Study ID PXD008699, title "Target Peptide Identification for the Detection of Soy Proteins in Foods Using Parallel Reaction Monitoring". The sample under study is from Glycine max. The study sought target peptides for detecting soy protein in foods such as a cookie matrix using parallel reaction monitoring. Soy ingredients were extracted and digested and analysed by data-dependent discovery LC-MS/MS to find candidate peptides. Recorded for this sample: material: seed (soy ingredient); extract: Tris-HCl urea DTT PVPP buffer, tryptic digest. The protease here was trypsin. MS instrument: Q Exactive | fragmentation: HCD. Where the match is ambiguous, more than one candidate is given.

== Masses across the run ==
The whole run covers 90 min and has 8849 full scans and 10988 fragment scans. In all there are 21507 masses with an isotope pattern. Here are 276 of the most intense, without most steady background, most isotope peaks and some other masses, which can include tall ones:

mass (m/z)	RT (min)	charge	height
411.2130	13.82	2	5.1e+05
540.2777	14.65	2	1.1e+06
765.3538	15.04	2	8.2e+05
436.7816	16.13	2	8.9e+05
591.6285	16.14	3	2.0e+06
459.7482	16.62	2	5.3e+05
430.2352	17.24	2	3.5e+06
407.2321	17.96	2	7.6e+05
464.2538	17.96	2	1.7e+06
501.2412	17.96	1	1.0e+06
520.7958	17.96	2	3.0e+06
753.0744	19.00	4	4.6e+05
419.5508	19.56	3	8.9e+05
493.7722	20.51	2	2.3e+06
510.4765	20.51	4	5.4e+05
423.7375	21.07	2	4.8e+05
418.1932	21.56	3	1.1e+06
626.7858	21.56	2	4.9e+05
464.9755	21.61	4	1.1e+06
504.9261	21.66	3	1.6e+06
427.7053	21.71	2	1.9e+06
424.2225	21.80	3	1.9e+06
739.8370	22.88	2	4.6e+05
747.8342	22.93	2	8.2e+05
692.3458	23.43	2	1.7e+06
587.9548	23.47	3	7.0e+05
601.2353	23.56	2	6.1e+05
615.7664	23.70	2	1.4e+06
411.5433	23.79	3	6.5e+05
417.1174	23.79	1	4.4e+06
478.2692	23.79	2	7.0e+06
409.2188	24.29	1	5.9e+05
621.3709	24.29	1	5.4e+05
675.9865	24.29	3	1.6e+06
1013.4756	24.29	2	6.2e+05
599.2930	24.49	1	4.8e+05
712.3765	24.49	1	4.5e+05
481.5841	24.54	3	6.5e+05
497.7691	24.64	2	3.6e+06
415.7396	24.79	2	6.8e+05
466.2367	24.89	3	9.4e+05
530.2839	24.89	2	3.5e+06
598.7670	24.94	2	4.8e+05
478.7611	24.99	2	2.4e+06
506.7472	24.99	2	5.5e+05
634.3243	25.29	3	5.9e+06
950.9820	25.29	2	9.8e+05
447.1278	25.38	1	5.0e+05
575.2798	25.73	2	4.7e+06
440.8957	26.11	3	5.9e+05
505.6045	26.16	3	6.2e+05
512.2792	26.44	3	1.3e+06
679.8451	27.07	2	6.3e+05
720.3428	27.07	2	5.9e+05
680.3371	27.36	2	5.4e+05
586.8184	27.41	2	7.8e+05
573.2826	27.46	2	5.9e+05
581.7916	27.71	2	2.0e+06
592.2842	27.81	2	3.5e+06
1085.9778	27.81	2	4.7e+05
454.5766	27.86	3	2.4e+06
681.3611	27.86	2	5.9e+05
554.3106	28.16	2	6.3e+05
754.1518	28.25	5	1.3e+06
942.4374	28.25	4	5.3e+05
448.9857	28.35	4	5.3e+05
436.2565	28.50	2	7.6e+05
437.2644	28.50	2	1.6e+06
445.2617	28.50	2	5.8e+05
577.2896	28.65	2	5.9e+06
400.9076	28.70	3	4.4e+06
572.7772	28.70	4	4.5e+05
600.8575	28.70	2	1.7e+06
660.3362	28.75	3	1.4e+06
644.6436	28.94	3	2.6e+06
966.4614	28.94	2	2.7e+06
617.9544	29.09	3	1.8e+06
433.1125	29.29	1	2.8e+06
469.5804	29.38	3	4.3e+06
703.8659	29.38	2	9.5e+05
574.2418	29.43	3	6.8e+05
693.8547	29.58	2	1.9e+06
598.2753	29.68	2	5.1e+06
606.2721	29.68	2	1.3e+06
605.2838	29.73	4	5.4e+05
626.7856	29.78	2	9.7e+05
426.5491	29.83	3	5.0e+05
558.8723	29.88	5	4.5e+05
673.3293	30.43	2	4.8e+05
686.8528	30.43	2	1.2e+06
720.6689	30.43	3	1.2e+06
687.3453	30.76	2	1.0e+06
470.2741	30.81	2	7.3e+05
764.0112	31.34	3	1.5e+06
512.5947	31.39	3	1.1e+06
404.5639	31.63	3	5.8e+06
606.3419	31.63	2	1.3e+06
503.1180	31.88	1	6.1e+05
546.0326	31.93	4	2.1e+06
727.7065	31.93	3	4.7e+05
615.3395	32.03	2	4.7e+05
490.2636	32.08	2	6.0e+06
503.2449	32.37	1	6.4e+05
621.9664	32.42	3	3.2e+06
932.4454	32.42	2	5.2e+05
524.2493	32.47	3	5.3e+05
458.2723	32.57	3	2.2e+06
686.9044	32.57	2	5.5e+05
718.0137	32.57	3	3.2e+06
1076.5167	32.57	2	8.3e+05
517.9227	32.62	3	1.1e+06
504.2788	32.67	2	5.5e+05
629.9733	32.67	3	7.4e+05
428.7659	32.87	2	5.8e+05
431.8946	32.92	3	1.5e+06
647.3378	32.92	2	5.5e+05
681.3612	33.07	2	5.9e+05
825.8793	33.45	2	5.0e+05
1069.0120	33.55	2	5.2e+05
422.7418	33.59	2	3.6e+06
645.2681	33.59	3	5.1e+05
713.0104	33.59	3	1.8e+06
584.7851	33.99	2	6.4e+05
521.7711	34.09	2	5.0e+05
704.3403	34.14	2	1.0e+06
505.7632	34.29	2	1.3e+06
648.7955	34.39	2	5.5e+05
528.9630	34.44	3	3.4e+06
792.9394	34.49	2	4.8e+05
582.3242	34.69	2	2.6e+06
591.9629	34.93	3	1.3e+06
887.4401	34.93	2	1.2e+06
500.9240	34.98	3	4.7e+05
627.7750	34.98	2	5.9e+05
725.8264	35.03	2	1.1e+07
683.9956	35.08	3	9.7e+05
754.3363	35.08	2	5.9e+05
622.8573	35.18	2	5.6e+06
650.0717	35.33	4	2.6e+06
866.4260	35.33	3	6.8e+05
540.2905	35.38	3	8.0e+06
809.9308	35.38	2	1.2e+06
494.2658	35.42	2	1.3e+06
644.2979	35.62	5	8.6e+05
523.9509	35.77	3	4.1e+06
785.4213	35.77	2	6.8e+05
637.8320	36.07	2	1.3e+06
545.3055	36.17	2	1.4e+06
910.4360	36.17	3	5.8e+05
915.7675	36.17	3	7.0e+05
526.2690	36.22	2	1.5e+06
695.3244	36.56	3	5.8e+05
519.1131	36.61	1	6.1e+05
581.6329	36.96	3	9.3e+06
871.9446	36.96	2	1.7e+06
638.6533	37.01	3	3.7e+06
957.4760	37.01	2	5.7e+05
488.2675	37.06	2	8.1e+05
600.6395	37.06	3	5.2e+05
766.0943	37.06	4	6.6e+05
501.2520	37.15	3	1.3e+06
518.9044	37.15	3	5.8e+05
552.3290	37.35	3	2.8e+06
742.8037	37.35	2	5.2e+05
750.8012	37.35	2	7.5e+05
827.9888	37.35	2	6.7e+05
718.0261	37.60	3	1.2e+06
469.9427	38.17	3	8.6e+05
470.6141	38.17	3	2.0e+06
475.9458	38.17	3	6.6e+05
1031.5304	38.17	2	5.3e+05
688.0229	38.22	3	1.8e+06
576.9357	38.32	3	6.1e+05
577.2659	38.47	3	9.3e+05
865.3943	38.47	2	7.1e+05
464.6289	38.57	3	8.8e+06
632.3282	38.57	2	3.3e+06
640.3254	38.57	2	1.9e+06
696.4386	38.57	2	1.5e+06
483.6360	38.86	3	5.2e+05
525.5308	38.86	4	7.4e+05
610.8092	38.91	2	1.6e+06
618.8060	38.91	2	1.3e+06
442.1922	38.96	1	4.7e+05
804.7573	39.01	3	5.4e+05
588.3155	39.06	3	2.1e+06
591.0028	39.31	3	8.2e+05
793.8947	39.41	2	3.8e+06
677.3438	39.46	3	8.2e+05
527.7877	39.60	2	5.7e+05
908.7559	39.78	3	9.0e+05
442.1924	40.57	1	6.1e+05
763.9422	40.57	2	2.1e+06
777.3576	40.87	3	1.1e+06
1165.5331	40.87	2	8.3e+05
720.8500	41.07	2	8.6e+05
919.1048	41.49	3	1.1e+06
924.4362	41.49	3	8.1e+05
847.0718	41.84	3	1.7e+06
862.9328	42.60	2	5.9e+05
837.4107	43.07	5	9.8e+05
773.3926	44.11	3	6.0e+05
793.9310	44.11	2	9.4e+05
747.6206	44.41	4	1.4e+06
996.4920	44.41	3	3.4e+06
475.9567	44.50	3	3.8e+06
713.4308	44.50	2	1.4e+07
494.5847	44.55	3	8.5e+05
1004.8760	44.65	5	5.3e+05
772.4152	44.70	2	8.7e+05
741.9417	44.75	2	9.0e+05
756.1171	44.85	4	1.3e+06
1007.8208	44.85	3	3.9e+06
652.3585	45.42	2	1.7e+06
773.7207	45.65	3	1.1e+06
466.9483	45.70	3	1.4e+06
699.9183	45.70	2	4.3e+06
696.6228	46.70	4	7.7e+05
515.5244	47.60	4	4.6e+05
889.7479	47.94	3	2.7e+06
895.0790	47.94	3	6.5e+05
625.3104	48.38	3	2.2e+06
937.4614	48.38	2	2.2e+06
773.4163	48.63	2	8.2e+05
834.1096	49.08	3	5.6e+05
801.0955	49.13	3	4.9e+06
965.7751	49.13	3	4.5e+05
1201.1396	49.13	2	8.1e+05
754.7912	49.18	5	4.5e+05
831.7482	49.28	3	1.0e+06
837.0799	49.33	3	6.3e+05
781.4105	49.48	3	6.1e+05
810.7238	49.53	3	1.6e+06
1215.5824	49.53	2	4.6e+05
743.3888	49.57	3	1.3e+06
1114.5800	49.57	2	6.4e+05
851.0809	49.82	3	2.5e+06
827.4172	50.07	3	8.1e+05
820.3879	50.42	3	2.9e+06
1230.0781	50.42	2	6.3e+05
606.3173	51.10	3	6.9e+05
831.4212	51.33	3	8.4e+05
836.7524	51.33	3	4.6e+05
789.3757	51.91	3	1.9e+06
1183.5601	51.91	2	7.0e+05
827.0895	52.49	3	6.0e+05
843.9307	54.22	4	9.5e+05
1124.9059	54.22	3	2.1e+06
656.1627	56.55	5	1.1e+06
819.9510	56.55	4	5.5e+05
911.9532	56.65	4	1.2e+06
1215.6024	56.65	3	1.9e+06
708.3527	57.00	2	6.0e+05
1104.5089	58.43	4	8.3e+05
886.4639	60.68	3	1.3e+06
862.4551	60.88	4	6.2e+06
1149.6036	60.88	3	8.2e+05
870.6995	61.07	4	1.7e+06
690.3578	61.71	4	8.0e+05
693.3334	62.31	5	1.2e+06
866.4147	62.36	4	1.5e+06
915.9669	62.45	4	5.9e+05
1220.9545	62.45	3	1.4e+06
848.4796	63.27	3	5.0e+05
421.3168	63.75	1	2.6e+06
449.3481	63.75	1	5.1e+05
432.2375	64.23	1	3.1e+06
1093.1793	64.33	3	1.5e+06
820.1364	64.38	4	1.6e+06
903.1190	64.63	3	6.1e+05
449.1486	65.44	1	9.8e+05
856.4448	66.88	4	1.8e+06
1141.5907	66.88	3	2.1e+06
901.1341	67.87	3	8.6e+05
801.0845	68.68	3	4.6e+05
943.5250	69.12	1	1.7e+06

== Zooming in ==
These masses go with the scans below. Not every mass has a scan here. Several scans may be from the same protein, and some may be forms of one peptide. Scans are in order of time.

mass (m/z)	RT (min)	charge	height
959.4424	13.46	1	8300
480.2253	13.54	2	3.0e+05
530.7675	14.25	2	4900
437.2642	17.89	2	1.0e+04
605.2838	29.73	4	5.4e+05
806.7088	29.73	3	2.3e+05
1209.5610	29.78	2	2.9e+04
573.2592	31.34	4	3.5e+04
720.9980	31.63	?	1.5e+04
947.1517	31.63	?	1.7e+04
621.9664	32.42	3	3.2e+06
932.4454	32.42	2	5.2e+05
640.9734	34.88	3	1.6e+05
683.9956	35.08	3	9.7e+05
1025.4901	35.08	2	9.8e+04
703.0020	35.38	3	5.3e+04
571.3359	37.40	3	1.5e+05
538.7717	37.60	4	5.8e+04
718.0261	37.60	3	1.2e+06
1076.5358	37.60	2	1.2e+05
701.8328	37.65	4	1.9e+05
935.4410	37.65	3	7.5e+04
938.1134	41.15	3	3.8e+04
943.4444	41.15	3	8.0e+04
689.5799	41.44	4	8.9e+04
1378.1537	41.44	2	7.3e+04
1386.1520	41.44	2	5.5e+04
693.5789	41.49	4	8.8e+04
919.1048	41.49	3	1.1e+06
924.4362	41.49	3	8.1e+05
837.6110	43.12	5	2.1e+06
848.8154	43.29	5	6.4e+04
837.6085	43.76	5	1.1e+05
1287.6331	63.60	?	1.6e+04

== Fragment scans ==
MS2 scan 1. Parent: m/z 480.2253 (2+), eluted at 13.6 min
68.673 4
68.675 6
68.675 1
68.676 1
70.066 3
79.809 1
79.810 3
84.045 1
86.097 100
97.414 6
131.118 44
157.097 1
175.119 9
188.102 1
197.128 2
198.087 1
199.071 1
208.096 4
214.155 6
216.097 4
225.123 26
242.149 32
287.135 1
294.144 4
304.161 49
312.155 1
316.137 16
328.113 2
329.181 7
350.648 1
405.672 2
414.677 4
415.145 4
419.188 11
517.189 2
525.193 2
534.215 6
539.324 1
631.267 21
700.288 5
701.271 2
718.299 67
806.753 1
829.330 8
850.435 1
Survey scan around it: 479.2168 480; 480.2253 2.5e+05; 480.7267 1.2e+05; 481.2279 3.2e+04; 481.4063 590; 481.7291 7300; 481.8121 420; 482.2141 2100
Ranking:
1) LQSPDDER (0.99)
From: Glycinin G4 (GY4, P02858)
Peaks accounted for:
  175.119 y1
  304.161 y2
  419.188 y3
  534.215 y4
  631.267 y5
  316.137 y5^2
  718.299 y6
  242.149 b2
  329.181 b3
  287.135 y2-NH3
  517.189 y4-NH3
  700.288 y6-H2O
  701.271 y6-NH3
  350.648 y6-H2O^2
  829.330 y7-NH3
  414.677 y7-H2O^2
  225.123 b2-NH3
  312.155 b3-NH3
  214.155 a2
  188.102 internal-QS-CO
  198.087 internal-QS-H2O
  216.097 internal-QS
  328.113 internal-PDD
  415.145 internal-SPDD
  70.066 imm. P
  84.045 imm. E-H2O
  86.097 imm. L/I

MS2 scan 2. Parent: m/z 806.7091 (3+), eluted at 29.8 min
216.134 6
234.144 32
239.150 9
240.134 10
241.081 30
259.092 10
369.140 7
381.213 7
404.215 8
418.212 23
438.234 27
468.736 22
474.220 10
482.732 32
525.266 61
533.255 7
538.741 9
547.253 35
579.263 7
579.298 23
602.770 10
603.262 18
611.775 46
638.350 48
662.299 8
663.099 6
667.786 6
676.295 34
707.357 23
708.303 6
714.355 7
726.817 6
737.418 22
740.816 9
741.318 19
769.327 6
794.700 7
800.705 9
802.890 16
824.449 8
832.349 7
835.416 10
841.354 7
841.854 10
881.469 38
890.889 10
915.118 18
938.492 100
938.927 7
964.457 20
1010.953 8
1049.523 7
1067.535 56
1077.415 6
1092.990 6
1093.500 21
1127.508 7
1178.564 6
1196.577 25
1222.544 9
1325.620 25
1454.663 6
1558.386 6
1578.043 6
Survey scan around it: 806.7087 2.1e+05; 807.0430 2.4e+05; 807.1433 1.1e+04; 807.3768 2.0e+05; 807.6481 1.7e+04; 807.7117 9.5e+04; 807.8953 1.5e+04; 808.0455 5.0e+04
Ranking:
1) KQGQHQQEEEEEGGSVLSGFSK (0.99)
From: Glycinin G4 (GY4, P02858)
Peaks accounted for:
  234.144 y2
  381.213 y3
  438.234 y4
  525.266 y5
  638.350 y6
  737.418 y7
  824.449 y8
  881.469 y9
  938.492 y10
  1067.535 y11
  1196.577 y12
  1325.620 y13
  1454.663 y14
  579.298 b5
  707.357 b6
  835.416 b7
  418.212 b7^2
  964.457 b8
  482.732 b8^2
  1093.500 b9
  547.253 b9^2
  1222.544 b10
  611.775 b10^2
  676.295 b11^2
  740.816 b12^2
  769.327 b13^2
  841.354 b15^2
  890.889 b16^2
  1092.990 b20^2
  216.134 y2-H2O
  404.215 y8-NH3^2
  1049.523 y11-H2O
  1178.564 y12-H2O
  239.150 b2-H2O
  240.134 b2-NH3
  474.220 b8-NH3^2
  538.741 b9-NH3^2
  602.770 b10-H2O^2
  603.262 b10-NH3^2
  667.786 b11-NH3^2
  832.349 b15-H2O^2
  1010.953 b19-NH3^2
  1127.508 b21-H2O^2
  800.705 p-H2O^3
  241.081 internal-EE-H2O
  259.092 internal-EE
  841.854 b15^2 iso1

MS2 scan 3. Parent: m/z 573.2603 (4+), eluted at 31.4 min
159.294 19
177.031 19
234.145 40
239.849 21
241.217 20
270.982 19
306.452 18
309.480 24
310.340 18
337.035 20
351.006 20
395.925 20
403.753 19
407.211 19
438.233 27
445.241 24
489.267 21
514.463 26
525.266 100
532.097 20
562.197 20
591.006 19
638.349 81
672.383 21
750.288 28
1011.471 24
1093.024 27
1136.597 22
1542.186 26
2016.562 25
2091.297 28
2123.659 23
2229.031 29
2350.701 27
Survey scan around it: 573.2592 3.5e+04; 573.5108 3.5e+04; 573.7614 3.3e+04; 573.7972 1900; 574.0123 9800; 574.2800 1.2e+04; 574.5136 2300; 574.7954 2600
Against scan 2, this peptide measures about 128.09 Da lighter. The peaks in common include that scan's y2, y4, y5 and y6.
Ranking:
1) QGQHQQEEEEEGGSVLSGFSK (0.60)
2) something unlisted (0.40)
From: Glycinin G4 (GY4, P02858), if the peptide is right
Peaks accounted for:
  234.145 y2
  438.233 y4
  525.266 y5
  638.349 y6

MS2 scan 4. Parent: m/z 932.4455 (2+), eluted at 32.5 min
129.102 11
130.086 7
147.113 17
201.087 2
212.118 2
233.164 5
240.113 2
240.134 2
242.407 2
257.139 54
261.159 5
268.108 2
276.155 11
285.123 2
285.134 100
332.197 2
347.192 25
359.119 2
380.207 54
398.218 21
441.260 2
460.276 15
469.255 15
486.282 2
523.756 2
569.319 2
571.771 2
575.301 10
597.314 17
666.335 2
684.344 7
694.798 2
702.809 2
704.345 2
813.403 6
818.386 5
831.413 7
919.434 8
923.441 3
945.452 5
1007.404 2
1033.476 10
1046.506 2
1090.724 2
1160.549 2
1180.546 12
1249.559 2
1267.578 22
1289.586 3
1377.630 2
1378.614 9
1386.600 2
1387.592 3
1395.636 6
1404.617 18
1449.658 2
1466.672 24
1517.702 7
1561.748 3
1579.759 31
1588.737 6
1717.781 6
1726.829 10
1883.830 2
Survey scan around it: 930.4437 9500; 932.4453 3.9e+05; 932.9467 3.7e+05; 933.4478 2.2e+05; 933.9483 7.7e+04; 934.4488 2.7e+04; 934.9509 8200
Ranking:
1) HFLAQSFNTNEDIAEK (0.99)
From: Glycinin G4 (GY4, P02858)
Peaks accounted for:
  147.113 y1
  276.155 y2
  347.192 y3
  460.276 y4
  575.301 y5
  704.345 y6
  818.386 y7
  919.434 y8
  1033.476 y9
  1180.546 y10
  1267.578 y11
  1395.636 y12
  1466.672 y13
  1579.759 y14
  1726.829 y15
  285.134 b2
  398.218 b3
  469.255 b4
  597.314 b5
  684.344 b6
  831.413 b7
  945.452 b8
  1046.506 b9
  523.756 b9^2
  1160.549 b10
  1289.586 b11
  1404.617 b12
  702.809 b12^2
  1517.702 b13
  1588.737 b14
  1717.781 b15
  129.102 y1-H2O
  130.086 y1-NH3
  1249.559 y11-H2O
  1377.630 y12-H2O
  1378.614 y12-NH3
  1449.658 y13-NH3
  1561.748 y14-H2O
  380.207 b3-H2O
  666.335 b6-H2O
  813.403 b7-H2O
  571.771 b10-H2O^2
  1386.600 b12-H2O
  1387.592 b12-NH3
  257.139 a2
  441.260 a4
  569.319 a5
  923.441 p-H2O^2
  201.087 internal-AE
  233.164 internal-FL-CO
  261.159 internal-FL
  332.197 internal-FLA
  359.119 internal-NED

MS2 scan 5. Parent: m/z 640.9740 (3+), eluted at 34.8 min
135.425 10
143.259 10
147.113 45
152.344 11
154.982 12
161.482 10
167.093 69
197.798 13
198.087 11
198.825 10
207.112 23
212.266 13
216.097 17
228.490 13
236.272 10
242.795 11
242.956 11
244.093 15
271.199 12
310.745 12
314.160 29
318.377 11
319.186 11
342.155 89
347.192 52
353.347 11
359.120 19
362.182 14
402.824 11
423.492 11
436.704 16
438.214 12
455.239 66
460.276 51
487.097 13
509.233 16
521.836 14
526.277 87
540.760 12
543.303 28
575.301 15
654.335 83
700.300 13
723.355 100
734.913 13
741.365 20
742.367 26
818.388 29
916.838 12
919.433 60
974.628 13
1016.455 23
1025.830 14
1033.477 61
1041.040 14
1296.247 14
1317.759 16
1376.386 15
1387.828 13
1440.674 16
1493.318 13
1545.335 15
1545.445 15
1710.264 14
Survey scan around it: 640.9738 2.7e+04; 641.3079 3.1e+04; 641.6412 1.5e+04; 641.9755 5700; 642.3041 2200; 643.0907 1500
Ranking:
1) [Carbamidomethyl]-HFLAQSFNTNEDIAEK (0.50)
2) H[Carbamidomethyl]FLAQSFNTNEDIAEK (0.25)
3) something unlisted (0.25)
These differ only in where the modification sits.
From: Glycinin G4 (GY4, P02858), if the peptide is right
Fragments explained for the first candidate:
  147.113 y1
  347.192 y3
  460.276 y4
  575.301 y5
  818.388 y7
  919.433 y8
  1033.477 y9
  342.155 b2
  455.239 b3
  526.277 b4
  654.335 b5
  741.365 b6
  1016.455 y9-NH3
  723.355 b6-H2O
  362.182 b6-H2O^2
  167.093 a1
  314.160 a2
  198.087 internal-QS-H2O
  216.097 internal-QS
  244.093 internal-NE
  359.120 internal-NED

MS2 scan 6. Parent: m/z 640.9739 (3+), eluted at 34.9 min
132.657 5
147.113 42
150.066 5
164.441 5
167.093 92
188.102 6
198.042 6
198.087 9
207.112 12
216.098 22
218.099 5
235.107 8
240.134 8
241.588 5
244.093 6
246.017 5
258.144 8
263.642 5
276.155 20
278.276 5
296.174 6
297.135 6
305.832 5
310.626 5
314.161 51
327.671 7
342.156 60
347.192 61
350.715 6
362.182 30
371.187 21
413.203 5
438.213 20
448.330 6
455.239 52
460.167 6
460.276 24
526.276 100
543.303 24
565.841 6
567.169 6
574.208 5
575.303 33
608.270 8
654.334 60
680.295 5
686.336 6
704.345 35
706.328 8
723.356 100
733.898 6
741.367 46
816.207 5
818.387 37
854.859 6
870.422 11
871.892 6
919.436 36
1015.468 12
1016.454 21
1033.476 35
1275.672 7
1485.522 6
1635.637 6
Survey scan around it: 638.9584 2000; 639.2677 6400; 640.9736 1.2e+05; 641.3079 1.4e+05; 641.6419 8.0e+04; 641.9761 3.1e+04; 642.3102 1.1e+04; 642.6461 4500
Relative to scan 4, this peptide measures about 57.02 Da heavier. Recurring here: scan 4's y2, y3, y4, y5, y6, y7, y8 and y9. Moved by the same mass: that scan's b2 to 342.156, b3 to 455.239, b4 to 526.276, b5 to 654.334, b6 to 741.367.
Ranking:
1) [Carbamidomethyl]-HFLAQSFNTNEDIAEK (0.55)
2) H[Carbamidomethyl]FLAQSFNTNEDIAEK (0.15)
3) something unlisted (0.30)
These differ only in where the modification sits.
From: Glycinin G4 (GY4, P02858), if the peptide is right
Fragments explained for the first candidate:
  147.113 y1
  276.155 y2
  347.192 y3
  460.276 y4
  575.303 y5
  704.345 y6
  818.387 y7
  919.436 y8
  1033.476 y9
  342.156 b2
  455.239 b3
  526.276 b4
  263.642 b4^2
  654.334 b5
  327.671 b5^2
  741.367 b6
  371.187 b6^2
  258.144 y2-H2O
  686.336 y6-H2O
  1015.468 y9-H2O
  1016.454 y9-NH3
  723.356 b6-H2O
  362.182 b6-H2O^2
  870.422 b7-H2O
  167.093 a1
  314.161 a2
  188.102 internal-QS-CO
  198.087 internal-QS-H2O
  207.112 internal-SF-CO
  216.098 internal-QS
  235.107 internal-SF
  244.093 internal-NE
  460.167 internal-TNED

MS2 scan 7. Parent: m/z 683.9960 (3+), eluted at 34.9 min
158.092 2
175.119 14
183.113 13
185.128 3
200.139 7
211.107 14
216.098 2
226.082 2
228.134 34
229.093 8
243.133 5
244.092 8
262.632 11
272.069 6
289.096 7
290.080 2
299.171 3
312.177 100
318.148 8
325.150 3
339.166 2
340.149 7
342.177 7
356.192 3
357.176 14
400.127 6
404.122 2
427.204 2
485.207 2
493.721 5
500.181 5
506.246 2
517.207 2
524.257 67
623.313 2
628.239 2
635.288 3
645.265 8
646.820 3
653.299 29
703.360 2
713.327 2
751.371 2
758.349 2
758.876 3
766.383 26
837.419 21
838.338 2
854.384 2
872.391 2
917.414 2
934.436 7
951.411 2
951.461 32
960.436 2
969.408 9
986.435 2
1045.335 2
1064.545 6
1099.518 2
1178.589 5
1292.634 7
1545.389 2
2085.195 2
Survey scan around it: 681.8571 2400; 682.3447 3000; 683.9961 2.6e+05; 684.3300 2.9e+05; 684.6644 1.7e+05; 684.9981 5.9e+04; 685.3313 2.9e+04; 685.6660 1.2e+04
Ranking:
1) LNEC[Carbamidomethyl]QLNNLNALEPDHR (0.99)
From: Glycinin G4 (GY4, P02858)
Peaks accounted for:
  175.119 y1
  312.177 y2
  427.204 y3
  524.257 y4
  262.632 y4^2
  653.299 y5
  766.383 y6
  837.419 y7
  951.461 y8
  1064.545 y9
  1178.589 y10
  1292.634 y11
  646.820 y11^2
  703.360 y12^2
  228.134 b2
  357.176 b3
  517.207 b4
  645.265 b5
  758.349 b6
  872.391 b7
  986.435 b8
  1099.518 b9
  158.092 y1-NH3
  506.246 y4-H2O
  635.288 y5-H2O
  318.148 y5-H2O^2
  934.436 y8-NH3
  758.876 y13-NH3^2
  960.436 y16-NH3^2
  211.107 b2-NH3
  339.166 b3-H2O
  340.149 b3-NH3
  500.181 b4-NH3
  628.239 b5-NH3
  854.384 b7-H2O
  969.408 b8-NH3
  200.139 a2
  185.128 internal-AL
  216.098 internal-NE-CO
  226.082 internal-NE-H2O
  229.093 internal-NN
  243.133 internal-LE
  244.092 internal-NE
  272.069 internal-EC[Carbamidomethyl]-H2O
  289.096 internal-C[Carbamidomethyl]Q
  290.080 internal-EC[Carbamidomethyl]
  299.171 internal-LNA
  342.177 internal-LNN
  356.192 internal-QLN
  404.122 internal-NEC[Carbamidomethyl]

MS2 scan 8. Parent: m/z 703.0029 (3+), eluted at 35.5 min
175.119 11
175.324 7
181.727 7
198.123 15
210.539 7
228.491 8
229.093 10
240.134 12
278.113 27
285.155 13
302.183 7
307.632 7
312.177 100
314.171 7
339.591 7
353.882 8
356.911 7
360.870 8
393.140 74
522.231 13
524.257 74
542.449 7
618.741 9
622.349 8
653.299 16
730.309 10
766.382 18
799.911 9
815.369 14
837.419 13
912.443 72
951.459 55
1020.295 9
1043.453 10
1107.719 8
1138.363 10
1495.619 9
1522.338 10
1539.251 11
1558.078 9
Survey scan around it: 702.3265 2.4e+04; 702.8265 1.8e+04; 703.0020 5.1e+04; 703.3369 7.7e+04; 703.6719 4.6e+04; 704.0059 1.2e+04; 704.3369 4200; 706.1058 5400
Relative to scan 7, this peptide measures about 57.02 Da heavier. The peaks in common include that scan's y1, y2, y4, y5, y6, y7 and y8. Moved by the same mass: scan 7's b2 to 285.155, b6 to 815.369, b8 to 1043.453.
Ranking:
1) [Carbamidomethyl]-LNEC[Carbamidomethyl]QLNNLNALEPDHR (0.70)
2) something unlisted (0.30)
From: Glycinin G4 (GY4, P02858), if the peptide is right
Peaks accounted for:
  175.119 y1
  312.177 y2
  524.257 y4
  653.299 y5
  766.382 y6
  837.419 y7
  951.459 y8
  285.155 b2
  815.369 b6
  1043.453 b8
  229.093 internal-NN
  314.171 internal-ALE

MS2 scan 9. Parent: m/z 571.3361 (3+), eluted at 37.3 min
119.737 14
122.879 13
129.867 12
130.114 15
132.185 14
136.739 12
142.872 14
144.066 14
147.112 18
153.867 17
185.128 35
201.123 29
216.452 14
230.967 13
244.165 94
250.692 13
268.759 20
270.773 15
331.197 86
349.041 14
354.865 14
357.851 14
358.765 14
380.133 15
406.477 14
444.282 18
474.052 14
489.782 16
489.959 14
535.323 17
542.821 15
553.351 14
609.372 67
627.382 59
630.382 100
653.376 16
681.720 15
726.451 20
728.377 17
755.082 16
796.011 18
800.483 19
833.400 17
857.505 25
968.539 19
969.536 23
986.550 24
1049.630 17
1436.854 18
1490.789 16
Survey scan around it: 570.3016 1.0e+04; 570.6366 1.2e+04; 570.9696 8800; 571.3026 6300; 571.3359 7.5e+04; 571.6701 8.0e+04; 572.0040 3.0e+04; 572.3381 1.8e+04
Ranking:
1) [Carbamidomethyl]-KQIVTVEGGLSVISPK (0.55)
2) K[Carbamidomethyl]QIVTVEGGLSVISPK (0.15)
3) something unlisted (0.30)
These differ only in where the modification sits.
From: Glycinin G4 (GY4, P02858) (or a close relative), if the peptide is right
Fragments explained for the first candidate:
  147.112 y1
  244.165 y2
  331.197 y3
  444.282 y4
  630.382 y6
  800.483 y8
  857.505 y9
  986.550 y10
  627.382 b5
  726.451 b6
  969.536 b9
  968.539 y10-H2O
  609.372 b5-H2O
  201.123 internal-VT

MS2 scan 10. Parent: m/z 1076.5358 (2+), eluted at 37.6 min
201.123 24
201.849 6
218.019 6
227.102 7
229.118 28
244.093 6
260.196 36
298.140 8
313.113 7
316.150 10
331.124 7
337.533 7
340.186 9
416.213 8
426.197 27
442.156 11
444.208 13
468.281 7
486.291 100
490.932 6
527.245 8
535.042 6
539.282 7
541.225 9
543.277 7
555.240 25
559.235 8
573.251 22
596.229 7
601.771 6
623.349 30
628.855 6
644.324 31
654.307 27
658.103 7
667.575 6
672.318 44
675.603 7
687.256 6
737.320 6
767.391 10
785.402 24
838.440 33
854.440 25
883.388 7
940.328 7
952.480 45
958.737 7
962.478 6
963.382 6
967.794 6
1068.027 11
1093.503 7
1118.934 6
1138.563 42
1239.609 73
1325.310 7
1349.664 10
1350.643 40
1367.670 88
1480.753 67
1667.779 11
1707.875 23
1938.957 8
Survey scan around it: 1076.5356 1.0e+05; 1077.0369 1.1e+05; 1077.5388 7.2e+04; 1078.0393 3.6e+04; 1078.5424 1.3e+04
Ranking:
1) VESEGGLIQTWNSQHPELK (0.99)
From: Glycinin G4 (GY4, P02858)
Peaks accounted for:
  260.196 y2
  486.291 y4
  623.349 y5
  838.440 y7
  952.480 y8
  1138.563 y9
  1239.609 y10
  1367.670 y11
  1480.753 y12
  1707.875 y15
  854.440 y15^2
  962.478 y17^2
  229.118 b2
  316.150 b3
  559.235 b6
  672.318 b7
  785.402 b8
  468.281 y4-H2O
  1349.664 y11-H2O
  1350.643 y11-NH3
  298.140 b3-H2O
  541.225 b6-H2O
  654.307 b7-H2O
  767.391 b8-H2O
  201.123 a2
  644.324 a7
  1068.027 p-NH3^2
  227.102 internal-PE
  244.093 internal-EGG
  331.124 internal-SEGG
  340.186 internal-PEL

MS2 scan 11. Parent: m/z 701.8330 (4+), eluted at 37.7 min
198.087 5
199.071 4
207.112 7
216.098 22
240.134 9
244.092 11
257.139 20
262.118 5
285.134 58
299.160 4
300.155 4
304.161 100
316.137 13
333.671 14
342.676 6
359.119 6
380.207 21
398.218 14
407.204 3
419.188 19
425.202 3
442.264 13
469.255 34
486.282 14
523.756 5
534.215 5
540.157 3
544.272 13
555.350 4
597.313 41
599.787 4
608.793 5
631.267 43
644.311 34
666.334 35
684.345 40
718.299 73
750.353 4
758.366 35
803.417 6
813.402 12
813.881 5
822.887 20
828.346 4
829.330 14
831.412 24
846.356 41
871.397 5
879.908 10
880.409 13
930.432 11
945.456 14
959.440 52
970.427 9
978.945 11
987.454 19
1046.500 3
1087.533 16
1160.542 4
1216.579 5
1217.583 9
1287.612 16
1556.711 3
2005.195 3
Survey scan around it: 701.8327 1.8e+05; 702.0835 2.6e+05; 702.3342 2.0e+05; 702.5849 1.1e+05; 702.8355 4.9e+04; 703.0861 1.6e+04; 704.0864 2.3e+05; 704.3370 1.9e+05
Compared with scan 4, the neutral mass is about 940.43 Da heavier. The peaks in common include that scan's b4, b5, b6, b7, b8, b9, b9^2 and b10. Moved by the same mass: that scan's y1 to 1087.533 (y9 here), y2 to 1216.579 (y10 here), y3 to 1287.612 (y11 here).
Ranking:
1) HFLAQSFNTNEDIAEKLQSPDDER (0.99)
From: Glycinin G4 (GY4, P02858)
Peaks accounted for:
  304.161 y2
  419.188 y3
  534.215 y4
  631.267 y5
  316.137 y5^2
  718.299 y6
  846.356 y7
  959.440 y8
  1087.533 y9
  544.272 y9^2
  1216.579 y10
  608.793 y10^2
  1287.612 y11
  644.311 y11^2
  758.366 y13^2
  822.887 y14^2
  879.908 y15^2
  930.432 y16^2
  987.454 y17^2
  285.134 b2
  398.218 b3
  469.255 b4
  597.313 b5
  299.160 b5^2
  684.345 b6
  342.676 b6^2
  831.412 b7
  945.456 b8
  1046.500 b9
  523.756 b9^2
  1160.542 b10
  828.346 y7-H2O
  829.330 y7-NH3
  599.787 y10-H2O^2
  813.881 y14-H2O^2
  871.397 y15-NH3^2
  978.945 y17-NH3^2
  380.207 b3-H2O
  666.334 b6-H2O
  333.671 b6-H2O^2
  813.402 b7-H2O
  407.204 b7-H2O^2
  750.353 b13-H2O^2
  257.139 a2
  803.417 a7
  198.087 internal-QS-H2O
  216.098 internal-QS
  244.092 internal-NE
  262.118 internal-FN
  300.155 internal-DIA
  359.119 internal-NED
  442.264 internal-IAEK
  880.409 y15^2 iso1

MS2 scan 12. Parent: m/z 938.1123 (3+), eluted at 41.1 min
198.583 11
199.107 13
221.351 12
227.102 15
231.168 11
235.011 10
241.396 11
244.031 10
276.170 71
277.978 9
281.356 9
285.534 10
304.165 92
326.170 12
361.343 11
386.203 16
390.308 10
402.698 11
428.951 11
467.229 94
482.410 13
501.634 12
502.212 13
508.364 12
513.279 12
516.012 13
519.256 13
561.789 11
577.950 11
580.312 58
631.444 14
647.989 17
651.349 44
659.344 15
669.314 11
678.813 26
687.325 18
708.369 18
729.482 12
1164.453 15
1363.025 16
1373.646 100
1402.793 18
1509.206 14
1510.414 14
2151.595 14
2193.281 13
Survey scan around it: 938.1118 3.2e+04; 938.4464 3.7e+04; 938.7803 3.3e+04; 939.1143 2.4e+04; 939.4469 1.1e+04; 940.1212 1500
Ranking:
1) [Carbamidomethyl]-VFYLAGNPDIEYPETMQQQQQQK (0.40)
2) something unlisted (0.60)
From: Glycinin G4 (GY4, P02858), if the peptide is right
Peaks accounted for:
  659.344 y5
  1373.646 y11
  687.325 y11^2
  304.165 b2
  467.229 b3
  580.312 b4
  651.349 b5
  708.369 b6
  386.203 y3-NH3
  513.279 y4-H2O
  678.813 y11-NH3^2
  276.170 a2
  199.107 internal-PE-CO
  227.102 internal-PE
  326.170 internal-PDI

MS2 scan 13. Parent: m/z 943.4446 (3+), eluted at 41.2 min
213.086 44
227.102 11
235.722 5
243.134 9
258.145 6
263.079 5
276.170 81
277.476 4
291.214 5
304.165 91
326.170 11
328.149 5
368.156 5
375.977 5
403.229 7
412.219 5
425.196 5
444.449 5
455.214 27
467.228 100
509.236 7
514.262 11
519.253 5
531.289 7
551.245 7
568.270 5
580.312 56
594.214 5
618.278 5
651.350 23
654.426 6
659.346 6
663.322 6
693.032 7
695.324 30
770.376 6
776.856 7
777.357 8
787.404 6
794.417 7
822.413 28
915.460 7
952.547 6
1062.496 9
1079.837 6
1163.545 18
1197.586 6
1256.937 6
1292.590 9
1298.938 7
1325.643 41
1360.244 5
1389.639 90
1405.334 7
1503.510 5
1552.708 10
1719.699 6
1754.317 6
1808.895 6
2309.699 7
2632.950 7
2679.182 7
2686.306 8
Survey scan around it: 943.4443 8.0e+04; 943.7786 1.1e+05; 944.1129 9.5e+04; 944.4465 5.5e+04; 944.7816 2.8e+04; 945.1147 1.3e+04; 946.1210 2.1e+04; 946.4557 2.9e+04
Ranking:
1) [Carbamidomethyl]-VFYLAGNPDIEYPETM[Oxidation]QQQQQQK (0.75)
2) something unlisted (0.25)
From: Glycinin G4 (GY4, P02858), if the peptide is right
Peaks accounted for:
  403.229 y3
  531.289 y4
  659.346 y5
  787.404 y6
  915.460 y7
  1062.496 y8
  1163.545 y9
  1292.590 y10
  1389.639 y11
  695.324 y11^2
  1552.708 y12
  776.856 y12^2
  304.165 b2
  467.228 b3
  580.312 b4
  651.350 b5
  822.413 b7
  258.145 y2-NH3
  514.262 y4-NH3
  770.376 y6-NH3
  1325.643 y11-CH4SO
  663.322 y11-CH4SO^2
  276.170 a2
  794.417 a7
  213.086 internal-PD
  227.102 internal-PE
  243.134 internal-IE
  326.170 internal-PDI
  328.149 internal-PET
  455.214 internal-PDIE
  618.278 internal-PDIEY
  777.357 y12^2 iso1

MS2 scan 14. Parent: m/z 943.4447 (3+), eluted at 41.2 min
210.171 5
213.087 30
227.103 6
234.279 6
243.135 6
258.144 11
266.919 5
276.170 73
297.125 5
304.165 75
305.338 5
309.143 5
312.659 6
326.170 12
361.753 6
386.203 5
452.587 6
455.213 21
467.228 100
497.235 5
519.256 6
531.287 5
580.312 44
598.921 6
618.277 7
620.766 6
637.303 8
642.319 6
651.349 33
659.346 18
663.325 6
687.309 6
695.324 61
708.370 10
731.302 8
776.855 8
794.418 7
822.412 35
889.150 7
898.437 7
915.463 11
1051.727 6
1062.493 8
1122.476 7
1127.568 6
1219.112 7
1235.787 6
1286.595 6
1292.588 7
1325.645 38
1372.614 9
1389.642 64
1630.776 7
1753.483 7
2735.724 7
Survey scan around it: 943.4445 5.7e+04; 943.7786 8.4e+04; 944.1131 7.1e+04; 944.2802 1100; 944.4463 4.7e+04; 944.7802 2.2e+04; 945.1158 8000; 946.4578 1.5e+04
Ranking:
1) [Carbamidomethyl]-VFYLAGNPDIEYPETM[Oxidation]QQQQQQK (0.75)
2) something unlisted (0.25)
From: Glycinin G4 (GY4, P02858), if the peptide is right
Peaks accounted for:
  531.287 y4
  659.346 y5
  915.463 y7
  1062.493 y8
  1292.588 y10
  1389.642 y11
  695.324 y11^2
  776.855 y12^2
  304.165 b2
  467.228 b3
  580.312 b4
  651.349 b5
  708.370 b6
  822.412 b7
  258.144 y2-NH3
  386.203 y3-NH3
  642.319 y5-NH3
  898.437 y7-NH3
  1325.645 y11-CH4SO
  1372.614 y11-NH3
  663.325 y11-CH4SO^2
  276.170 a2
  794.418 a7
  213.087 internal-PD
  227.103 internal-PE
  243.135 internal-IE
  326.170 internal-PDI
  455.213 internal-PDIE
  618.277 internal-PDIEY
  731.302 internal-PETM[Oxidation]QQ

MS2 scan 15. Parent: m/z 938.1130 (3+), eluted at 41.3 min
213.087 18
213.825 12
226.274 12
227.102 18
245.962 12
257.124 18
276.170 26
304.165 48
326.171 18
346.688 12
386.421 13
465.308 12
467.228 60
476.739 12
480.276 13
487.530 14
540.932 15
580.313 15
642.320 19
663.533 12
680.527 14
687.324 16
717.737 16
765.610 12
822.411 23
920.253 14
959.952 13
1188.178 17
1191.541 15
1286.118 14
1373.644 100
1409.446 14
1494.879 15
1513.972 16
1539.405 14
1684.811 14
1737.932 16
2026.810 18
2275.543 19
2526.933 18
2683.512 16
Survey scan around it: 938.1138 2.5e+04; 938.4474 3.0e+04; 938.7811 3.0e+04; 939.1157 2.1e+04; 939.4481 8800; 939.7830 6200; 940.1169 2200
Ranking:
1) [Carbamidomethyl]-VFYLAGNPDIEYPETMQQQQQQK (0.40)
2) something unlisted (0.60)
From: Glycinin G4 (GY4, P02858), if the peptide is right
Peaks accounted for:
  1373.644 y11
  687.324 y11^2
  304.165 b2
  467.228 b3
  580.313 b4
  822.411 b7
  642.320 y5-NH3
  276.170 a2
  326.171 internal-PDI

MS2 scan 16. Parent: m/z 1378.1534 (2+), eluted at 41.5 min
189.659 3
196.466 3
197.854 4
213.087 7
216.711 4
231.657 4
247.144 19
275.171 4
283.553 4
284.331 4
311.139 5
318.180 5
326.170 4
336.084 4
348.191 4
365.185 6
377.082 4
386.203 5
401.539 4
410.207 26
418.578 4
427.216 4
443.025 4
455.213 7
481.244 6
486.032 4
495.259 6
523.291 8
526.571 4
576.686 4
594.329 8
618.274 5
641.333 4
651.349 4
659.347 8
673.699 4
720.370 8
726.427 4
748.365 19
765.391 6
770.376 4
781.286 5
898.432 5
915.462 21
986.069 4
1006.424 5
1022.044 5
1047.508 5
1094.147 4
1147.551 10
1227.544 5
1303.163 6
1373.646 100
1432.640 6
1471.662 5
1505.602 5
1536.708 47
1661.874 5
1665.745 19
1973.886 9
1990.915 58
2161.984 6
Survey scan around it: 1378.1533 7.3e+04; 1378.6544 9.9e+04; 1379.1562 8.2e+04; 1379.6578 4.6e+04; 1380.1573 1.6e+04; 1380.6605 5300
Ranking:
1) VFYLAGNPDIEYPETMQQQQQQK (0.99)
From: Glycinin G4 (GY4, P02858)
Peaks accounted for:
  275.171 y2
  659.347 y5
  915.462 y7
  1147.551 y9
  1373.646 y11
  1536.708 y12
  1665.745 y13
  1990.915 y16
  2161.984 y18
  247.144 b2
  410.207 b3
  523.291 b4
  594.329 b5
  651.349 b6
  765.391 b7
  386.203 y3-NH3
  770.376 y6-NH3
  898.432 y7-NH3
  1973.886 y16-NH3
  748.365 b7-NH3
  213.087 internal-PD
  311.139 internal-FY
  326.170 internal-PDI
  348.191 internal-YLA
  455.213 internal-PDIE
  495.259 internal-FYLA
  618.274 internal-PDIEY

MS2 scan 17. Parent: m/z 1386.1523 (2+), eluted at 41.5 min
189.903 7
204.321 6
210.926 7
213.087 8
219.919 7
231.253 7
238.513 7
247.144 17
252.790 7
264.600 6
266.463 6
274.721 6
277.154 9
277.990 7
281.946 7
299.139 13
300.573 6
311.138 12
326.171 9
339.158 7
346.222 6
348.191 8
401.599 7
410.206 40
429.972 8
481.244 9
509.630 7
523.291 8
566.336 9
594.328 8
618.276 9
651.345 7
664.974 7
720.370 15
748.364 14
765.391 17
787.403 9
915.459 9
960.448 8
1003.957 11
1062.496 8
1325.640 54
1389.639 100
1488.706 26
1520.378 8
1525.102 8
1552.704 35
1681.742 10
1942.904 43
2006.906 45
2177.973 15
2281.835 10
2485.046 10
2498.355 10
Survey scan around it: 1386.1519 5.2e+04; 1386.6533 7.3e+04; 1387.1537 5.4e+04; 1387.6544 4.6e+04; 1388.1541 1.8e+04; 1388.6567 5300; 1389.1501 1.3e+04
Compared with scan 16, the neutral mass is about 16.00 Da heavier. The peaks in common include scan 16's b2, b3, b4, b5, b6, b7 and y7. Shifted by that mass: scan 16's y11 to 1389.639, y12 to 1552.704, y13 to 1681.742, y16 to 2006.906, y18 to 2177.973.
Ranking:
1) VFYLAGNPDIEYPETM[Oxidation]QQQQQQK (0.99)
From: Glycinin G4 (GY4, P02858)
Peaks accounted for:
  787.403 y6
  915.459 y7
  1062.496 y8
  1389.639 y11
  1552.704 y12
  1681.742 y13
  2006.906 y16
  1003.957 y16^2
  2177.973 y18
  247.144 b2
  410.206 b3
  523.291 b4
  594.328 b5
  651.345 b6
  765.391 b7
  1325.640 y11-CH4SO
  1488.706 y12-CH4SO
  1942.904 y16-CH4SO
  748.364 b7-NH3
  960.448 b9-NH3
  566.336 a5
  213.087 internal-PD
  277.154 internal-YL
  311.138 internal-FY
  326.171 internal-PDI
  348.191 internal-YLA
  618.276 internal-PDIEY

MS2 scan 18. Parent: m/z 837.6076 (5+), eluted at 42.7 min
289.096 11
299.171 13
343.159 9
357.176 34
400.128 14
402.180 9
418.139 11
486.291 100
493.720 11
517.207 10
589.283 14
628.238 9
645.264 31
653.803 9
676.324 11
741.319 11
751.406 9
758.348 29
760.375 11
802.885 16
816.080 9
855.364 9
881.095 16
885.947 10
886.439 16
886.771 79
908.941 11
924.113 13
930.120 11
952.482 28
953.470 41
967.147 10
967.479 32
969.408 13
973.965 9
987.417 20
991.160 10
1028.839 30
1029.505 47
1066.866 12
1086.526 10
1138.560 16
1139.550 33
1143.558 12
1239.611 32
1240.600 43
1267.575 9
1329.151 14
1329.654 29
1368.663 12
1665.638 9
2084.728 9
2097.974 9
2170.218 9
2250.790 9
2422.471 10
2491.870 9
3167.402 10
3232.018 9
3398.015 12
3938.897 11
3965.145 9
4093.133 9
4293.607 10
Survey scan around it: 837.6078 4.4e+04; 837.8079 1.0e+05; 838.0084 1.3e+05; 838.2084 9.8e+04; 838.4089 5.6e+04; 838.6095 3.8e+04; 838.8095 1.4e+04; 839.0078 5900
Relative to scan 7, the neutral mass is about 2134.04 Da heavier. Recurring here: that scan's b3, b4, b5 and b6. Shifted by that mass, divided by the ion's charge: that scan's y4^2 to 1329.654 (y23^2 here).
Ranking:
1) LNEC[Carbamidomethyl]QLNNLNALEPDHRVESEGGLIQTWN[Deamidated]SQHPELK (0.70)
2) LNEC[Carbamidomethyl]QLNNLNALEPDHRVESEGGLIQ[Deamidated]TWNSQHPELK (0.05)
3) something unlisted (0.25)
These differ only in where the modification sits.
From: Glycinin G4 (GY4, P02858), if the peptide is right
Fragments explained for the first candidate:
  486.291 y4
  751.406 y6
  953.470 y8
  1139.550 y9
  1240.600 y10
  1368.663 y11
  816.080 y21^3
  1329.654 y23^2
  886.771 y23^3
  967.479 y25^3
  991.160 y26^3
  1066.866 y28^3
  357.176 b3
  517.207 b4
  645.264 b5
  758.348 b6
  676.324 y11-NH3^2
  3938.897 y34-H2O
  628.238 b5-NH3
  741.319 b6-NH3
  855.364 b7-NH3
  969.408 b8-NH3
  1267.575 b11-NH3
  289.096 internal-C[Carbamidomethyl]Q
  299.171 internal-LNA
  400.128 internal-EC[Carbamidomethyl]Q-H2O
  402.180 internal-C[Carbamidomethyl]QL
  418.139 internal-EC[Carbamidomethyl]Q

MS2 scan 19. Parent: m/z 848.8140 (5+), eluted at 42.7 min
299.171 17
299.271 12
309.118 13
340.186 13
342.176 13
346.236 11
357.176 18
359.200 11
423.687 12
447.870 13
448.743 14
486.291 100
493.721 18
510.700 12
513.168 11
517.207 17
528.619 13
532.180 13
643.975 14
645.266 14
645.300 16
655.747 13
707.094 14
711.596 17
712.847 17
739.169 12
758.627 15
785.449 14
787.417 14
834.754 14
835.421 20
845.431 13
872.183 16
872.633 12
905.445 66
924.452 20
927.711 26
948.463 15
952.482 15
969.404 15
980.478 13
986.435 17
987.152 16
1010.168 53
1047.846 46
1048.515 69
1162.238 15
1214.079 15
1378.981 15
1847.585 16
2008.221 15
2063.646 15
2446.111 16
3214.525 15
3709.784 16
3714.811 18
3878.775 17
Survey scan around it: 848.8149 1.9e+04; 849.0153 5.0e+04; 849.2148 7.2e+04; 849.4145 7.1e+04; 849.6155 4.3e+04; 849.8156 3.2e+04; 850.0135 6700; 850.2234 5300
Ranking:
1) LNEC[Carbamidomethyl]QLNNLNALEPDH[Carbamidomethyl]RVESEGGLIQTWNSQHPELK (0.15)
2) LNEC[Carbamidomethyl]QLNNLNALE[Carbamidomethyl]PDHRVESEGGLIQTWNSQHPELK (0.05)
3) LNEC[Carbamidomethyl]QLNNLNALEPDHRVE[Carbamidomethyl]SEGGLIQTWNSQHPELK (0.05)
4) LNEC[Carbamidomethyl]QLNNLNALEPDHRVESE[Carbamidomethyl]GGLIQTWNSQHPELK (0.05)
5) something unlisted (0.70)
These differ only in where the modification sits.
From: Glycinin G4 (GY4, P02858), if the peptide is right
Fragments explained for the first candidate:
  486.291 y4
  952.482 y8
  834.754 y21^3
  905.445 y23^3
  948.463 y24^3
  1047.846 y27^3
  357.176 b3
  517.207 b4
  645.266 b5
  986.435 b8
  845.431 y15-H2O^2
  969.404 b8-NH3
  299.171 internal-LNA
  340.186 internal-LEP
  342.176 internal-LNN
  532.180 internal-NEC[Carbamidomethyl]Q

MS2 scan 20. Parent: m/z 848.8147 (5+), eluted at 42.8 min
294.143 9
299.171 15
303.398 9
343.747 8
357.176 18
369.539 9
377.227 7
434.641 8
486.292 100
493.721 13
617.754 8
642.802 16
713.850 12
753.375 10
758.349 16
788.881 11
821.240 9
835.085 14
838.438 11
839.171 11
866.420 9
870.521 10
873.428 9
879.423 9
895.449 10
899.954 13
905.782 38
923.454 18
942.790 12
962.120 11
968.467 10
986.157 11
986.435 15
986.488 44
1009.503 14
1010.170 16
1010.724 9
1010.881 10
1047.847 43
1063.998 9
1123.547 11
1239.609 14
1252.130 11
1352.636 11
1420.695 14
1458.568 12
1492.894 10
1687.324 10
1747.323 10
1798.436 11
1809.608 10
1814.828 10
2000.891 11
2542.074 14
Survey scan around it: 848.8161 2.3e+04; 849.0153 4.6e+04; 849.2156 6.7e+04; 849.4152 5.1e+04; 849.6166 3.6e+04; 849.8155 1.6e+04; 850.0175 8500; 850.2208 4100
Ranking:
1) LNEC[Carbamidomethyl]QLNNLNALEPDH[Carbamidomethyl]RVESEGGLIQTWNSQHPELK (0.15)
2) LNEC[Carbamidomethyl]QLNNLNALE[Carbamidomethyl]PDHRVESEGGLIQTWNSQHPELK (0.05)
3) LNEC[Carbamidomethyl]QLNNLNALEPDHRVE[Carbamidomethyl]SEGGLIQTWNSQHPELK (0.05)
4) LNEC[Carbamidomethyl]QLNNLNALEPDHRVESE[Carbamidomethyl]GGLIQTWNSQHPELK (0.05)
5) something unlisted (0.70)
These differ only in where the modification sits.
From: Glycinin G4 (GY4, P02858), if the peptide is right
Fragments explained for the first candidate:
  486.292 y4
  838.438 y7
  1239.609 y10
  986.157 y25^3
  1047.847 y27^3
  1123.547 y29^3
  357.176 b3
  758.349 b6
  986.435 b8
  299.171 internal-LNA

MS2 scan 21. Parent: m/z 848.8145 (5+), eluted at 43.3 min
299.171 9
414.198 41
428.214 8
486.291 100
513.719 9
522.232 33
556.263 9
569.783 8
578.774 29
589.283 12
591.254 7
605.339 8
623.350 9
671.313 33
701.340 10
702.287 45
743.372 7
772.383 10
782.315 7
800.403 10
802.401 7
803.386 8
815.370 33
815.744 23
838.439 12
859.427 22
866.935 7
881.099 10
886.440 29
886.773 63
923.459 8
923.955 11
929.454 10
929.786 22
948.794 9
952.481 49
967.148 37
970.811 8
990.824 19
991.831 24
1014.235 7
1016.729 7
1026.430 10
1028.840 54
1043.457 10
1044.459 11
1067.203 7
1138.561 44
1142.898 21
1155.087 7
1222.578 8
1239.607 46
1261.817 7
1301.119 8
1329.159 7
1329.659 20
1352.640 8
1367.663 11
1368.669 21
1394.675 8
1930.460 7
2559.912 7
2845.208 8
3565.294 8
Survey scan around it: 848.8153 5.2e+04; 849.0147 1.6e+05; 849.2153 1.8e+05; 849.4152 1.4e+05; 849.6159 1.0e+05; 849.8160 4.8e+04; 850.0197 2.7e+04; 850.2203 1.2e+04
Ranking:
1) [Carbamidomethyl]-LNEC[Carbamidomethyl]QLNNLNALEPDHRVESEGGLIQTWNSQHPELK (0.35)
2) something unlisted (0.65)
From: Glycinin G4 (GY4, P02858), if the peptide is right
Peaks accounted for:
  486.291 y4
  623.350 y5
  838.439 y7
  952.481 y8
  1138.561 y9
  569.783 y9^2
  1239.607 y10
  1367.663 y11
  815.744 y21^3
  1329.159 y23^2
  886.440 y23^3
  929.454 y24^3
  967.148 y25^3
  990.824 y26^3
  1028.840 y27^3
  414.198 b3
  702.287 b5
  815.370 b6
  1043.457 b8
  605.339 y5-H2O
  1222.578 y10-NH3
  1026.430 b8-NH3
  299.171 internal-LNA
  428.214 internal-NALE
  886.773 y23^3 iso1
  929.786 y24^3 iso1
  1044.459 b8 iso1
  1329.659 y23^2 iso1

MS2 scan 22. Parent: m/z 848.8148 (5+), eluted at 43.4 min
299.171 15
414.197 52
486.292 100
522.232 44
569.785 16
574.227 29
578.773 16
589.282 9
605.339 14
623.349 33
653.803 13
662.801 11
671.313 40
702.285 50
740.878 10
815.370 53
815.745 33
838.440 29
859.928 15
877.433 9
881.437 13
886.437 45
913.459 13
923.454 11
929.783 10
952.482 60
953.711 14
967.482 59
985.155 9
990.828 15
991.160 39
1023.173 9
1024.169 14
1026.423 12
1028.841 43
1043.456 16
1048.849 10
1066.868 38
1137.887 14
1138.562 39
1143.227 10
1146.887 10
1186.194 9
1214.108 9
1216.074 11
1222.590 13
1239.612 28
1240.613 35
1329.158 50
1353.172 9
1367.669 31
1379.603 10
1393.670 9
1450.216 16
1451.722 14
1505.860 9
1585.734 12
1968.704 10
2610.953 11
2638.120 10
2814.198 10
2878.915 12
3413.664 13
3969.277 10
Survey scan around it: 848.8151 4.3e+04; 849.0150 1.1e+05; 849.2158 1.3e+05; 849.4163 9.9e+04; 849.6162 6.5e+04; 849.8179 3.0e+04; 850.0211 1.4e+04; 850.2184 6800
Relative to scan 10, the neutral mass is about 2087.98 Da heavier. Recurring here: scan 10's y4, y5, y7, y8, y9, y10 and y11.
Ranking:
1) [Carbamidomethyl]-LNEC[Carbamidomethyl]QLNNLNALEPDHRVESEGGLIQTWNSQHPELK (0.70)
2) something unlisted (0.30)
From: Glycinin G4 (GY4, P02858), if the peptide is right
Peaks accounted for:
  486.292 y4
  623.349 y5
  838.440 y7
  952.482 y8
  1138.562 y9
  569.785 y9^2
  1239.612 y10
  1367.669 y11
  740.878 y12^2
  815.745 y21^3
  1329.158 y23^2
  886.437 y23^3
  1393.670 y24^2
  1450.216 y25^2
  990.828 y26^3
  1028.841 y27^3
  414.197 b3
  574.227 b4
  702.285 b5
  815.370 b6
  1043.456 b8
  605.339 y5-H2O
  1222.590 y10-NH3
  1214.108 y21-H2O^2
  1026.423 b8-NH3
  299.171 internal-LNA
  991.160 y26^3 iso1
  1240.613 y10 iso1

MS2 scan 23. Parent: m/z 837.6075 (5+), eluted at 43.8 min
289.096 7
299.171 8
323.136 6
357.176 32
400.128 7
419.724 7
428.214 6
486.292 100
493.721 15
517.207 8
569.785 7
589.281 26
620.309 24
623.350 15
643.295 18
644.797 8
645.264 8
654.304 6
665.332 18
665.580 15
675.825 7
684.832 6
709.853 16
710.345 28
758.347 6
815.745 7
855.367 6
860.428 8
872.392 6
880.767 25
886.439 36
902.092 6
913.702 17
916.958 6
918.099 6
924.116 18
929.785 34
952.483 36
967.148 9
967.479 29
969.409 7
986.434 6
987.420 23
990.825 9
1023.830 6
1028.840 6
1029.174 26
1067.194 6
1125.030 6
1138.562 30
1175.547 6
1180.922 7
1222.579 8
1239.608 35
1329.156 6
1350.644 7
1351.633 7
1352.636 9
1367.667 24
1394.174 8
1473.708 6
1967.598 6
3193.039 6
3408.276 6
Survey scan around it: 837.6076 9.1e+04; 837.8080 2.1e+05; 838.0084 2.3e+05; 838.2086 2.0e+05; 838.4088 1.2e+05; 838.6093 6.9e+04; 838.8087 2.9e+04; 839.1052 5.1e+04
Against scan 10, this peptide measures about 2031.94 Da heavier. Recurring here: that scan's y4, y5, y8, y9, y10 and y11.
Ranking:
1) LNEC[Carbamidomethyl]QLNNLN[Deamidated]ALEPDHRVESEGGLIQTWNSQHPELK (0.80)
2) LNEC[Carbamidomethyl]QLNN[Deamidated]LNALEPDHRVESEGGLIQTWNSQHPELK (0.10)
These differ only in where the modification sits.
From: Glycinin G4 (GY4, P02858)
Fragments explained for the first candidate:
  486.292 y4
  623.350 y5
  419.724 y7^2
  952.483 y8
  1138.562 y9
  569.785 y9^2
  1239.608 y10
  620.309 y10^2
  1367.667 y11
  815.745 y21^3
  1329.156 y23^2
  886.439 y23^3
  967.148 y25^3
  990.825 y26^3
  1029.174 y27^3
  357.176 b3
  517.207 b4
  645.264 b5
  758.347 b6
  872.392 b7
  986.434 b8
  1352.636 b24^2
  902.092 b24^3
  1222.579 y10-NH3
  1350.644 y11-NH3
  675.825 y11-NH3^2
  855.367 b7-NH3
  969.409 b8-NH3
  289.096 internal-C[Carbamidomethyl]Q
  967.479 y25^3 iso1

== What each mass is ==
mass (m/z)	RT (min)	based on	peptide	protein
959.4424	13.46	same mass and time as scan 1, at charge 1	LQSPDDER	GY4
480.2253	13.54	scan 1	LQSPDDER	GY4
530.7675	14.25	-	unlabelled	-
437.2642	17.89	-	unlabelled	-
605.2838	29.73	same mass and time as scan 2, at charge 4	KQGQHQQEEEEEGGSVLSGFSK	GY4
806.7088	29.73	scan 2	KQGQHQQEEEEEGGSVLSGFSK	GY4
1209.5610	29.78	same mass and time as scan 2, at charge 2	KQGQHQQEEEEEGGSVLSGFSK	GY4
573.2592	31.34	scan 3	QGQHQQEEEEEGGSVLSGFSK (uncertain)	GY4, if the peptide is right
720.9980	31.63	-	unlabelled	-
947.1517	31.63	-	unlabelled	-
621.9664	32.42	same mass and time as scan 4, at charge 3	HFLAQSFNTNEDIAEK	GY4
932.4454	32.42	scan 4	HFLAQSFNTNEDIAEK	GY4
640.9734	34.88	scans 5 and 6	[Carbamidomethyl]-HFLAQSFNTNEDIAEK (uncertain)	GY4, if the peptide is right
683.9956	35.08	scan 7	LNEC[Carbamidomethyl]QLNNLNALEPDHR	GY4
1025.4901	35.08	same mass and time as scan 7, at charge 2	LNEC[Carbamidomethyl]QLNNLNALEPDHR	GY4
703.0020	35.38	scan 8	[Carbamidomethyl]-LNEC[Carbamidomethyl]QLNNLNALEPDHR (uncertain)	GY4, if the peptide is right
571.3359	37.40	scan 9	[Carbamidomethyl]-KQIVTVEGGLSVISPK (uncertain)	GY4 (or a close relative), if the peptide is right
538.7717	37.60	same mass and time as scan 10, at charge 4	VESEGGLIQTWNSQHPELK	GY4
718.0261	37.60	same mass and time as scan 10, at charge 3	VESEGGLIQTWNSQHPELK	GY4
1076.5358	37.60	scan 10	VESEGGLIQTWNSQHPELK	GY4
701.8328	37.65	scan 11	HFLAQSFNTNEDIAEKLQSPDDER	GY4
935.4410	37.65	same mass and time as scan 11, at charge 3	HFLAQSFNTNEDIAEKLQSPDDER	GY4
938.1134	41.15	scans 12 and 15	[Carbamidomethyl]-VFYLAGNPDIEYPETMQQQQQQK (only a guess)	GY4, if the peptide is right
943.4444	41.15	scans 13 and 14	[Carbamidomethyl]-VFYLAGNPDIEYPETM[Oxidation]QQQQQQK (uncertain)	GY4, if the peptide is right
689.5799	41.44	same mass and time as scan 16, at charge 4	VFYLAGNPDIEYPETMQQQQQQK	GY4
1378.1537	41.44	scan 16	VFYLAGNPDIEYPETMQQQQQQK	GY4
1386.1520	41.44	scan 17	VFYLAGNPDIEYPETM[Oxidation]QQQQQQK	GY4
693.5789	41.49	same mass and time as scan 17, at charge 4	VFYLAGNPDIEYPETM[Oxidation]QQQQQQK	GY4
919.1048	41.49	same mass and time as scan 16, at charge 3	VFYLAGNPDIEYPETMQQQQQQK	GY4
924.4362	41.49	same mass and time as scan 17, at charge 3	VFYLAGNPDIEYPETM[Oxidation]QQQQQQK	GY4
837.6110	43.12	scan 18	LNEC[Carbamidomethyl]QLNNLNALEPDHRVESEGGLIQTWN[Deamidated]SQHPELK (uncertain)	GY4, if the peptide is right
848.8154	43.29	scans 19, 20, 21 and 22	[Carbamidomethyl]-LNEC[Carbamidomethyl]QLNNLNALEPDHRVESEGGLIQTWNSQHPELK (uncertain)	GY4, if the peptide is right
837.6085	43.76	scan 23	LNEC[Carbamidomethyl]QLNNLN[Deamidated]ALEPDHRVESEGGLIQTWNSQHPELK (site uncertain)	GY4
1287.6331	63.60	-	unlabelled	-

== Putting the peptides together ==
- Scans 1, 2, 4, 7, 10, 11, 16, 17 and 23: 8 peptides of Glycinin G4 (GY4, P02858). These scans cover residues 29-64, 186-208 and 214-259 of its 563 residues. Scans 3, 5, 6, 8, 9, 12, 13, 14, 15, 18, 19, 20, 21 and 22 may belong here too.